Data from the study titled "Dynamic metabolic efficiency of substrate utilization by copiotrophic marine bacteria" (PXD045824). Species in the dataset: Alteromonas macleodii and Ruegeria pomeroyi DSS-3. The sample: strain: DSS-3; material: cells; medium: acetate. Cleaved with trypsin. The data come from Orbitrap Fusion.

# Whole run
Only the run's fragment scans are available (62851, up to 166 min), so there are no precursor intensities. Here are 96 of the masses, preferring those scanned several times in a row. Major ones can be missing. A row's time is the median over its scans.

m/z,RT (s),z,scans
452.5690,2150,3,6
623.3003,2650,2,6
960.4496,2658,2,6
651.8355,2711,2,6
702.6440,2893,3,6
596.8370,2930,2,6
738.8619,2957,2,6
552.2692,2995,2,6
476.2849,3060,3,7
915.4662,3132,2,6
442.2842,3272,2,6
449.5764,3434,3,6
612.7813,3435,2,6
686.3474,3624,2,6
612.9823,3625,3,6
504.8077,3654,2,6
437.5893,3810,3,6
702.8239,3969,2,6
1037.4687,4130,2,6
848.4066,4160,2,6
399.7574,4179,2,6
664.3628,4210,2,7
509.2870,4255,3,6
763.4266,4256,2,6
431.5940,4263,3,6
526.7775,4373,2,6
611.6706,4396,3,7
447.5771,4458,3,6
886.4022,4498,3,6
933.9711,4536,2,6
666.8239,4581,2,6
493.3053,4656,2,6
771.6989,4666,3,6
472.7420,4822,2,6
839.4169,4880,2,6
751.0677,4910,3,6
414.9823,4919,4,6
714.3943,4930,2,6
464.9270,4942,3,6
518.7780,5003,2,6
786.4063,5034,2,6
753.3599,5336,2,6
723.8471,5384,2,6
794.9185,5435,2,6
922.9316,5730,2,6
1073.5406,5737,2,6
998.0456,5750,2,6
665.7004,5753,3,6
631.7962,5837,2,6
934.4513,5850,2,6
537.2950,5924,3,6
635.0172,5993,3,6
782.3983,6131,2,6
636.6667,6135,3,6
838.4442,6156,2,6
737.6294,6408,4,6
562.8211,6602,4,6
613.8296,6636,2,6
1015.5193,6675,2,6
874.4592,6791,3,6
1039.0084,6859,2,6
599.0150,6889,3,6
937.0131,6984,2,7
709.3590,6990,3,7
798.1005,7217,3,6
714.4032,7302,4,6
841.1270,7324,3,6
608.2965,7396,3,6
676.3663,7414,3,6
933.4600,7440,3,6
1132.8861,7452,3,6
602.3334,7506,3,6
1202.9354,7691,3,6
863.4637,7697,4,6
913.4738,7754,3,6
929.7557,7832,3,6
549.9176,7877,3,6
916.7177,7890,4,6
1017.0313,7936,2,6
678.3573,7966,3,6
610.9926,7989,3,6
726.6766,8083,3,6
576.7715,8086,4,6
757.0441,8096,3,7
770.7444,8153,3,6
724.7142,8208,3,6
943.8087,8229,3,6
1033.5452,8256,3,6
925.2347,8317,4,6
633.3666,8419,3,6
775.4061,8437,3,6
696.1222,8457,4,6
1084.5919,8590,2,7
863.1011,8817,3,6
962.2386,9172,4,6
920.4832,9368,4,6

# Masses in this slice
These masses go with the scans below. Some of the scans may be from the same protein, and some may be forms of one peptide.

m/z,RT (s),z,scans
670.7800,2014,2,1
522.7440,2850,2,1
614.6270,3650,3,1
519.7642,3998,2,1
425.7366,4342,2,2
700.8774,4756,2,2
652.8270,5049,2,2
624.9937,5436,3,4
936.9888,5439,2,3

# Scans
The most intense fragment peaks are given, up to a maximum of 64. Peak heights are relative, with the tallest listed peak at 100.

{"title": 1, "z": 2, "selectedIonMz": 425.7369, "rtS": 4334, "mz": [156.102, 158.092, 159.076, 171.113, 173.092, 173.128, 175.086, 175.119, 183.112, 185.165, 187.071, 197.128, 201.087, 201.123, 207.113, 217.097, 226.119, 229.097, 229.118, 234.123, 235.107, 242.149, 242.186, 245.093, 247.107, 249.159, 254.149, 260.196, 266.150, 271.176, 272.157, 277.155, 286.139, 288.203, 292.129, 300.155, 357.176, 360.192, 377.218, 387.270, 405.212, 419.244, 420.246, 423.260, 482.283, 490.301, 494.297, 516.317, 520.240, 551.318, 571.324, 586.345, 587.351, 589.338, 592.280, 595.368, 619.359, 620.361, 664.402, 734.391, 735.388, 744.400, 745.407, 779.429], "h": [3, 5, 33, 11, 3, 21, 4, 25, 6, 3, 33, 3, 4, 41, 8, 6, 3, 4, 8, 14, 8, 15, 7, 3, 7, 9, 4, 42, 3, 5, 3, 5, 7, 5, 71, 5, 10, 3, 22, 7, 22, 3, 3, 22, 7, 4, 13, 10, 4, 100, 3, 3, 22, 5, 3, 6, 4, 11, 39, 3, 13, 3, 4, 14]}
First choice: ADIGAYLK 99%
Marked peaks: 260.196 is y2, 423.260 is y3, 494.297 is y4, 551.318 is y5, 664.402 is y6, 779.429 is y7, 187.071 is b2, 300.155 is b3, 357.176 is b4, 242.186 is y2-H2O, 159.076 is a2, 272.157 is a3, 242.149 is internal-IGA, 286.139 is internal-DIG, 292.129 is internal-GAY, 405.212 is internal-IGAY

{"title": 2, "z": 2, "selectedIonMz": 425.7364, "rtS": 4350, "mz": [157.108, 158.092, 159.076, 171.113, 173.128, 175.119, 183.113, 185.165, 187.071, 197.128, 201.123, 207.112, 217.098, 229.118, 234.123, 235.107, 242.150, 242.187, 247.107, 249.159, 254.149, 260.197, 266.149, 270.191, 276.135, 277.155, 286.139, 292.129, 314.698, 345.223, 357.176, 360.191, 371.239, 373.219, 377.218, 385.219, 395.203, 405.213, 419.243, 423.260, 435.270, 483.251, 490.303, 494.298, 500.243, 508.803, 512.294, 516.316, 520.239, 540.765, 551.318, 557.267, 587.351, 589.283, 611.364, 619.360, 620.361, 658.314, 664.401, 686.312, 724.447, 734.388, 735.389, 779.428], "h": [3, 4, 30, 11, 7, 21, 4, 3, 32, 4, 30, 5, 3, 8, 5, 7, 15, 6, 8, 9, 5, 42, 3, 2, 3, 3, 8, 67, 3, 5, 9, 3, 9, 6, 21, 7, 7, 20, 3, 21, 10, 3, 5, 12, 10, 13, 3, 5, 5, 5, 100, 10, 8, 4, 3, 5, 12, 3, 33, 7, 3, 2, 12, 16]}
Same precursor as scan 1 and at about the same time. The peaks in common include scan 1's b2, b4, y2, y3, y4, y5, y6 and y7.
First choice: ADIGAYLK 99%
Marked peaks: 260.197 is y2, 423.260 is y3, 494.298 is y4, 551.318 is y5, 664.401 is y6, 779.428 is y7, 187.071 is b2, 357.176 is b4, 242.187 is y2-H2O, 159.076 is a2, 242.150 is internal-IGA, 286.139 is internal-DIG, 292.129 is internal-GAY, 405.213 is internal-IGAY

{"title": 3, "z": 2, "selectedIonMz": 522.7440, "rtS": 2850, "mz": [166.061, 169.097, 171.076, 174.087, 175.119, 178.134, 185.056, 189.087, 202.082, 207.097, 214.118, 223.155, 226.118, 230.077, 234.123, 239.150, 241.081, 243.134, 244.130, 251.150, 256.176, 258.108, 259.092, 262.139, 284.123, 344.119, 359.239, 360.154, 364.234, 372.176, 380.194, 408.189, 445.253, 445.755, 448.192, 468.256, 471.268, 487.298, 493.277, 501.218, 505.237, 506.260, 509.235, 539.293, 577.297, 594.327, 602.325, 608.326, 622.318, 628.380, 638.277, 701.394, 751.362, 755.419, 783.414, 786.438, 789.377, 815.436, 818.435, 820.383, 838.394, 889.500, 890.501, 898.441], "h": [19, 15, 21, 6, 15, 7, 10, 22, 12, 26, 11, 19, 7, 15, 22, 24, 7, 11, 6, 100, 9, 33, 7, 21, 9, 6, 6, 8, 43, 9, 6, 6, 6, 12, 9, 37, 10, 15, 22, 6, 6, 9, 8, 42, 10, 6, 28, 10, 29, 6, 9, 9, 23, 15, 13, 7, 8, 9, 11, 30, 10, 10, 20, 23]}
First choice: LHLEEESTS 99%
Marked peaks: 207.097 is y2, 251.150 is b2, 364.234 is b3, 493.277 is b4, 622.318 is b5, 751.362 is b6, 838.394 is b7, 189.087 is y2-H2O, 820.383 is b7-H2O, 223.155 is a2, 594.327 is a5, 372.176 is internal-LEE, 380.194 is internal-HLE, 501.218 is internal-LEEE, 509.235 is internal-HLEE

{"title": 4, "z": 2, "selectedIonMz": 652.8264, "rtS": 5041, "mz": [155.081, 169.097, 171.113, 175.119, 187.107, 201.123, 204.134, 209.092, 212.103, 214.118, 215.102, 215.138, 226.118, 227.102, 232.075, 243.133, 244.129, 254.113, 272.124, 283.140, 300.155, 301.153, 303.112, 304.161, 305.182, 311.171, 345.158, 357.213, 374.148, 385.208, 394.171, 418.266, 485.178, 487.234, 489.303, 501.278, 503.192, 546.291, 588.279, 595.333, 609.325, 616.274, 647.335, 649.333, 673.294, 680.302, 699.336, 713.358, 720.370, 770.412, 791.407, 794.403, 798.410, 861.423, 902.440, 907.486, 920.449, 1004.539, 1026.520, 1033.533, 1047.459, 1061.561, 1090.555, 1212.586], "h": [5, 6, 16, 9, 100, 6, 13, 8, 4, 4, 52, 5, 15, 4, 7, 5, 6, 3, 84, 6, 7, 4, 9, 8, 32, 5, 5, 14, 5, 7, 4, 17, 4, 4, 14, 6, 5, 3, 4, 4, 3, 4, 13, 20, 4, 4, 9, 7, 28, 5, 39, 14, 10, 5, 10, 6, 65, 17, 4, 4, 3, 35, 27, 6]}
First choice: DVGIEAAC(+57.02)ALTGK 99%
Marked peaks: 204.134 is y2, 305.182 is y3, 418.266 is y4, 489.303 is y5, 649.333 is y6, 720.370 is y7, 791.407 is y8, 920.449 is y9, 1033.533 is y10, 1090.555 is y11, 215.102 is b2, 272.124 is b3, 385.208 is b4, 902.440 is y9-H2O, 254.113 is b3-H2O, 187.107 is a2, 244.129 is a3, 357.213 is a4, 171.113 is internal-GI, 215.138 is internal-LT, 232.075 is internal-AC(+57.02), 243.133 is internal-IE, 300.155 is internal-GIE, 303.112 is internal-AAC(+57.02), 345.158 is internal-C(+57.02)AL, 374.148 is internal-AAC(+57.02)A
Probably mixed in: DKGPLFTLEER/2 at m/z 652.85, with 175.119 is y1, 304.161 is y2, 546.291 is y4, 647.335 is y5, 794.403 is y6, 907.486 is y7, 1004.539 is y8, 1061.561 is y9

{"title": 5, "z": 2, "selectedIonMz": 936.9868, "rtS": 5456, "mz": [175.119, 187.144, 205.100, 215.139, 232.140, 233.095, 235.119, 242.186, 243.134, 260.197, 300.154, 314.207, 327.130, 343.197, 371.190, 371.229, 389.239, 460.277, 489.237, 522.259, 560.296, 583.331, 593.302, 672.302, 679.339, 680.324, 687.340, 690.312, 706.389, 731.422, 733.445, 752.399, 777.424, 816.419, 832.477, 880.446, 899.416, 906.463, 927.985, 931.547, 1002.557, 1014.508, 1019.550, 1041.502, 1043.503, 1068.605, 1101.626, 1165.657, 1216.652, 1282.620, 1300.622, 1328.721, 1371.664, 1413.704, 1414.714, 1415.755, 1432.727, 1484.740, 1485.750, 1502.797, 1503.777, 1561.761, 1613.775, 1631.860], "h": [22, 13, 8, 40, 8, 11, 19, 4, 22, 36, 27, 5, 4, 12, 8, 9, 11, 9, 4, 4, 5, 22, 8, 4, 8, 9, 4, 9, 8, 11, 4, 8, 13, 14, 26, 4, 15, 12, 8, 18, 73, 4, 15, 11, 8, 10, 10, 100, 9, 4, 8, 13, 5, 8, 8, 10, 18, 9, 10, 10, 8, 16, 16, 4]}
First choice: LEGASSYPHVTSALAELK 99%
Marked peaks: 260.197 is y2, 389.239 is y3, 460.277 is y4, 731.422 is y7, 832.477 is y8, 931.547 is y9, 1068.605 is y10, 1165.657 is y11, 583.331 is y11²⁺, 1328.721 is y12, 1415.755 is y13, 1502.797 is y14, 880.446 is y17²⁺, 243.134 is b2, 300.154 is b3, 371.190 is b4, 1041.502 is b10, 1300.622 is b13, 1413.704 is b14, 1484.740 is b15, 1613.775 is b16, 242.186 is y2-H2O, 371.229 is y3-H2O, 1485.750 is y14-NH3, 690.312 is b7-H2O, 215.139 is a2, 343.197 is a4, 927.985 is precursor-H2O²⁺, 235.119 is internal-PH, 593.302 is internal-PHVTSA, 1414.714 is b14 isotope

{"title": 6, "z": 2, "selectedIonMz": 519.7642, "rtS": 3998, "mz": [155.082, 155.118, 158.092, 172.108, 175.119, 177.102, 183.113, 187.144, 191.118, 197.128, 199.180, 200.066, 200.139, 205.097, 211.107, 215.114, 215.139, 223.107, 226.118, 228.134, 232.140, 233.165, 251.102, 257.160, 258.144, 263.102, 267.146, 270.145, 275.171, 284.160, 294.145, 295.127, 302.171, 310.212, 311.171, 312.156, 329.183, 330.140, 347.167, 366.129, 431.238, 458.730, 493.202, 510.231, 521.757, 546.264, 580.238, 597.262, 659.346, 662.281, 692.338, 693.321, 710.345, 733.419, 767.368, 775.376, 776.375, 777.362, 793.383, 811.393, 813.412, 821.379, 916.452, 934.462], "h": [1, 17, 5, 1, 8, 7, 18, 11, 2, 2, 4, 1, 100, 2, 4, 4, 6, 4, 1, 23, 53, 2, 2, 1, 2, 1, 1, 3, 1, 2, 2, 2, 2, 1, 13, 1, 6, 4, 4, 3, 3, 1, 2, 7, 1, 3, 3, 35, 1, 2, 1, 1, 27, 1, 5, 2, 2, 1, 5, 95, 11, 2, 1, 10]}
First choice: NITLSYDGR 99%
Marked peaks: 175.119 is y1, 232.140 is y2, 347.167 is y3, 510.231 is y4, 597.262 is y5, 710.345 is y6, 811.393 is y7, 228.134 is b2, 329.183 is b3, 158.092 is y1-NH3, 215.114 is y2-NH3, 330.140 is y3-NH3, 493.202 is y4-NH3, 580.238 is y5-NH3, 692.338 is y6-H2O, 693.321 is y6-NH3, 793.383 is y7-H2O, 211.107 is b2-NH3, 311.171 is b3-H2O, 312.156 is b3-NH3, 200.139 is a2, 187.144 is internal-IT-CO, 197.128 is internal-IT-H2O, 215.139 is internal-IT, 223.107 is internal-SY-CO, 251.102 is internal-SY, 284.160 is internal-TLS-H2O, 302.171 is internal-TLS, 366.129 is internal-SYD

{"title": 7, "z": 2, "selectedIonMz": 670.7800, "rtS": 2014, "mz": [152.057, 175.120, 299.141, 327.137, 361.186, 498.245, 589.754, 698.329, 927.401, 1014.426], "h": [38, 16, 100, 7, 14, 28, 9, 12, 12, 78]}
First choice: YYSDNAEHADR 99%
Marked peaks: 175.120 is y1, 361.186 is y3, 498.245 is y4, 698.329 is y6, 927.401 is y8, 1014.426 is y9, 327.137 is b2, 299.141 is a2

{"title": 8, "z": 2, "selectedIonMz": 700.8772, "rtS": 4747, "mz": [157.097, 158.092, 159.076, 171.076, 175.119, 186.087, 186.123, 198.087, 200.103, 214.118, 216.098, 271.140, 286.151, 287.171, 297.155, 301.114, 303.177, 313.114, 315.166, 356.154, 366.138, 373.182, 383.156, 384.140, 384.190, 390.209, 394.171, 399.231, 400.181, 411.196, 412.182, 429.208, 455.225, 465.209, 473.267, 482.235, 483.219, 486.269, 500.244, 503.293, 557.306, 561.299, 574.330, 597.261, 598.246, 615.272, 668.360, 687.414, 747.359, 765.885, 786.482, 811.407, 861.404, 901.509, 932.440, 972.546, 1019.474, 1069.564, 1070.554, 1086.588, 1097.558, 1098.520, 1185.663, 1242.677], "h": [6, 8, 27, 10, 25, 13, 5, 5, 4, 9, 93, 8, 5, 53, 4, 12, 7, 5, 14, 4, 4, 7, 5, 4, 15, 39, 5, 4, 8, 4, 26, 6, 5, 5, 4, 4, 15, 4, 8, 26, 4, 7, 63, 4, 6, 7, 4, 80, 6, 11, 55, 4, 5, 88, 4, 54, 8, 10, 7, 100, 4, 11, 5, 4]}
First choice: TGGVNADVIALSQR 99%
Marked peaks: 175.119 is y1, 303.177 is y2, 390.209 is y3, 503.293 is y4, 574.330 is y5, 687.414 is y6, 786.482 is y7, 901.509 is y8, 972.546 is y9, 1086.588 is y10, 1185.663 is y11, 1242.677 is y12, 159.076 is b2, 216.098 is b3, 315.166 is b4, 429.208 is b5, 500.244 is b6, 615.272 is b7, 158.092 is y1-NH3, 286.151 is y2-NH3, 373.182 is y3-NH3, 486.269 is y4-NH3, 557.306 is y5-NH3, 1069.564 is y10-NH3, 198.087 is b3-H2O, 297.155 is b4-H2O, 411.196 is b5-H2O, 412.182 is b5-NH3, 482.235 is b6-H2O, 483.219 is b6-NH3, 597.261 is b7-H2O, 598.246 is b7-NH3, 287.171 is a4, 157.097 is internal-GV, 186.087 is internal-NA, 186.123 is internal-VN-CO, 214.118 is internal-VN, 271.140 is internal-GVN, 301.114 is internal-NAD, 400.181 is internal-VNAD

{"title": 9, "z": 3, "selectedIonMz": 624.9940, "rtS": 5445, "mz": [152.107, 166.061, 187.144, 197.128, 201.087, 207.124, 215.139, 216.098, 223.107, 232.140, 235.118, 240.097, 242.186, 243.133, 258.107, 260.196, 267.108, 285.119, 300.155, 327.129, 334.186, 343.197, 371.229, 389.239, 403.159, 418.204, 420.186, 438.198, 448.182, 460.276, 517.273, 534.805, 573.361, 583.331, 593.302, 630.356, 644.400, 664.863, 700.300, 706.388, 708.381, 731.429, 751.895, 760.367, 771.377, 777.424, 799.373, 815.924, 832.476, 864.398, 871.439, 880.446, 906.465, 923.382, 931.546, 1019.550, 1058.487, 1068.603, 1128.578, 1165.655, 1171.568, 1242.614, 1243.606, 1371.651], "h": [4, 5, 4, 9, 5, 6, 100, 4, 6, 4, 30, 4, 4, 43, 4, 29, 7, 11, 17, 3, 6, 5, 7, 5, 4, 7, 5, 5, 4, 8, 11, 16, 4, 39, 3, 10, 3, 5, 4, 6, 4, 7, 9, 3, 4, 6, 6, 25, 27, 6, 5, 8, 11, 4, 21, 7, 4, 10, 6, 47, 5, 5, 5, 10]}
The same neutral mass as scan 5, in a different charge state and at about the same time. The peaks in common include that scan's y4, y7, y8, y9, y10, y11, y11²⁺ and y17²⁺.
First choice: LEGASSYPHVTSALAELK 99%
Marked peaks: 260.196 is y2, 389.239 is y3, 460.276 is y4, 573.361 is y5, 644.400 is y6, 731.429 is y7, 832.476 is y8, 931.546 is y9, 1068.603 is y10, 534.805 is y10²⁺, 1165.655 is y11, 583.331 is y11²⁺, 664.863 is y12²⁺, 708.381 is y13²⁺, 751.895 is y14²⁺, 815.924 is y16²⁺, 880.446 is y17²⁺, 243.133 is b2, 300.155 is b3, 242.186 is y2-H2O, 371.229 is y3-H2O, 871.439 is y17-H2O²⁺, 215.139 is a2, 201.087 is internal-AE, 207.124 is internal-PH-CO, 216.098 is internal-GAS, 235.118 is internal-PH, 240.097 is internal-EGA-H2O, 258.107 is internal-EGA, 334.186 is internal-PHV, 343.197 is internal-SALA, 593.302 is internal-PHVTSA

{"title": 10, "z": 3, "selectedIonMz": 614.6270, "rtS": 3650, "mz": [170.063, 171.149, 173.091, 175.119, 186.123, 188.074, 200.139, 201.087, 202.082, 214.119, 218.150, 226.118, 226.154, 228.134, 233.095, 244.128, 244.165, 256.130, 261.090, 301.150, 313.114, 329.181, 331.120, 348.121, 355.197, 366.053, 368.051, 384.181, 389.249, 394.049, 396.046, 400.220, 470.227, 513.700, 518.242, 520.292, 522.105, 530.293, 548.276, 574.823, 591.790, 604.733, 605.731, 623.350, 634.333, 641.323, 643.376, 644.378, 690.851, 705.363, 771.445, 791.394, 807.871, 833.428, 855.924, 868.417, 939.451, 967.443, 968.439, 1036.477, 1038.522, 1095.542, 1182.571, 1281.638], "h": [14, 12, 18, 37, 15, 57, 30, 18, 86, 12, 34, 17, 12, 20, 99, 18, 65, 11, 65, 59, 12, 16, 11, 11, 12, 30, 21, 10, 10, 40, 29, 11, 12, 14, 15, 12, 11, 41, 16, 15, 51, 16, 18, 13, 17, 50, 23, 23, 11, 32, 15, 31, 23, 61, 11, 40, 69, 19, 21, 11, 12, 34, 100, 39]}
Relative to scan 6, this peptide measures about 803.35 Da heavier. The peaks in common include that scan's b2, b3 and y1.
First choice: NITLSYDGRNSDTETR 90%
Marked peaks: 175.119 is y1, 518.242 is y9²⁺, 807.871 is y14²⁺, 228.134 is b2, 329.181 is b3, 200.139 is a2

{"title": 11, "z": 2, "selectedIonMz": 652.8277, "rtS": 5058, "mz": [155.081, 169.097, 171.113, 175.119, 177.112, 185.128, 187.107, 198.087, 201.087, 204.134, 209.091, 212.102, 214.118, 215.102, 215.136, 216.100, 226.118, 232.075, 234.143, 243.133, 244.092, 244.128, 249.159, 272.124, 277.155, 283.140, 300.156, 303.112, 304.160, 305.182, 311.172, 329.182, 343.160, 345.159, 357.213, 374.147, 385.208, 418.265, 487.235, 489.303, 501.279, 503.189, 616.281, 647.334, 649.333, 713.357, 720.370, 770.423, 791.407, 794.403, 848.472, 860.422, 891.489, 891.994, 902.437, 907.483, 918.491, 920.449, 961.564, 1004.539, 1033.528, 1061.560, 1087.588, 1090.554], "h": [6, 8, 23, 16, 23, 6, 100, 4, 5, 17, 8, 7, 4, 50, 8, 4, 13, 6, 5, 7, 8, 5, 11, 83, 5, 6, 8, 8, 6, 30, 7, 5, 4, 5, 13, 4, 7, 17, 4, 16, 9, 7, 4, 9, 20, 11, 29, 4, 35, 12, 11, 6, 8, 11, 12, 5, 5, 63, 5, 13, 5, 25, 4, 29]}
The same precursor as scan 4 and at about the same time. Shared peaks include that scan's y4, y5, y6, y7, y8, y9, y10 and y11.
First choice: DVGIEAAC(+57.02)ALTGK 99%
Marked peaks: 204.134 is y2, 305.182 is y3, 418.265 is y4, 489.303 is y5, 649.333 is y6, 720.370 is y7, 791.407 is y8, 920.449 is y9, 1033.528 is y10, 1090.554 is y11, 215.102 is b2, 272.124 is b3, 385.208 is b4, 902.437 is y9-H2O, 187.107 is a2, 244.128 is a3, 357.213 is a4, 171.113 is internal-GI, 185.128 is internal-AL, 201.087 is internal-EA, 232.075 is internal-AC(+57.02), 243.133 is internal-IE, 300.156 is internal-GIE, 303.112 is internal-AAC(+57.02), 345.159 is internal-C(+57.02)AL, 374.147 is internal-AAC(+57.02)A
Probably mixed in: DKGPLFTLEER/2 at m/z 652.85, with 175.119 is y1, 304.160 is y2, 647.334 is y5, 794.403 is y6, 907.483 is y7, 1004.539 is y8, 1061.560 is y9

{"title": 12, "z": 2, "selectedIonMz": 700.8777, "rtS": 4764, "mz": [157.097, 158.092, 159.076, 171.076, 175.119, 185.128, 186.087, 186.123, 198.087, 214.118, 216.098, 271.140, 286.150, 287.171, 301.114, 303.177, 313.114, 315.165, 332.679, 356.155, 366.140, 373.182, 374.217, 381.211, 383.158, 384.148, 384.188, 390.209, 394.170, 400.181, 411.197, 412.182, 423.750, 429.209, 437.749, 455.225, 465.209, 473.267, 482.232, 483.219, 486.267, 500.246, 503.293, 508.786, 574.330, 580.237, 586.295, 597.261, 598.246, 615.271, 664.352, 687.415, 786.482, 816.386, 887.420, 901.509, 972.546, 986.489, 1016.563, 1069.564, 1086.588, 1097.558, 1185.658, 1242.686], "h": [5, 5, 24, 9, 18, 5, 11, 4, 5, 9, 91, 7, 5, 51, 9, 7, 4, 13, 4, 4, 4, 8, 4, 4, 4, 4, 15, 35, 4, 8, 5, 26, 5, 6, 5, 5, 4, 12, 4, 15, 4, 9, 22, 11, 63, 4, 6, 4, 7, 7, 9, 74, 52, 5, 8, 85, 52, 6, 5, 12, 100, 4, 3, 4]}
The same precursor as scan 8 and at about the same time. Shared peaks include scan 8's y5, y6, y7, y8, y9, y10, y11 and y12.
First choice: TGGVNADVIALSQR 99%
Marked peaks: 175.119 is y1, 303.177 is y2, 390.209 is y3, 503.293 is y4, 574.330 is y5, 687.415 is y6, 786.482 is y7, 901.509 is y8, 972.546 is y9, 1086.588 is y10, 1185.658 is y11, 1242.686 is y12, 159.076 is b2, 216.098 is b3, 315.165 is b4, 429.209 is b5, 500.246 is b6, 615.271 is b7, 158.092 is y1-NH3, 286.150 is y2-NH3, 373.182 is y3-NH3, 486.267 is y4-NH3, 1069.564 is y10-NH3, 198.087 is b3-H2O, 411.197 is b5-H2O, 412.182 is b5-NH3, 482.232 is b6-H2O, 483.219 is b6-NH3, 597.261 is b7-H2O, 598.246 is b7-NH3, 287.171 is a4, 157.097 is internal-GV, 185.128 is internal-IA, 186.087 is internal-NA, 186.123 is internal-VN-CO, 214.118 is internal-VN, 271.140 is internal-GVN, 301.114 is internal-NAD, 400.181 is internal-VNAD

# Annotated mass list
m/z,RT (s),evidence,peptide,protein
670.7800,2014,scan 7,YYSDNAEHADR,Uncharacterized protein (Q5LUY7)
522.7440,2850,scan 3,LHLEEESTS,Uncharacterized protein (Q5LUY7)
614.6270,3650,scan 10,NITLSYDGRNSDTETR,Uncharacterized protein (Q5LUY7)
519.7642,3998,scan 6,NITLSYDGR,Uncharacterized protein (Q5LUY7)
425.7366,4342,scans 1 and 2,ADIGAYLK,Uncharacterized protein (Q5LUY7)
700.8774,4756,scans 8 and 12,TGGVNADVIALSQR,Uncharacterized protein (Q5LUY7)
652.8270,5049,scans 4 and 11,DVGIEAAC(+57.02)ALTGK,Uncharacterized protein (Q5LUY7)
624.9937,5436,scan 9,LEGASSYPHVTSALAELK,Uncharacterized protein (Q5LUY7)
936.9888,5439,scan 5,LEGASSYPHVTSALAELK,Uncharacterized protein (Q5LUY7)

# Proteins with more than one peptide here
- Scans 1, 2, 3, 4, 5, 6, 7, 8, 9, 10, 11 and 12: 8 peptides of Uncharacterized protein (SPO0915, Q5LUY7). These scans cover residues 34-41, 50-62, 70-80, 90-137 and 178-186 of its 186 residues.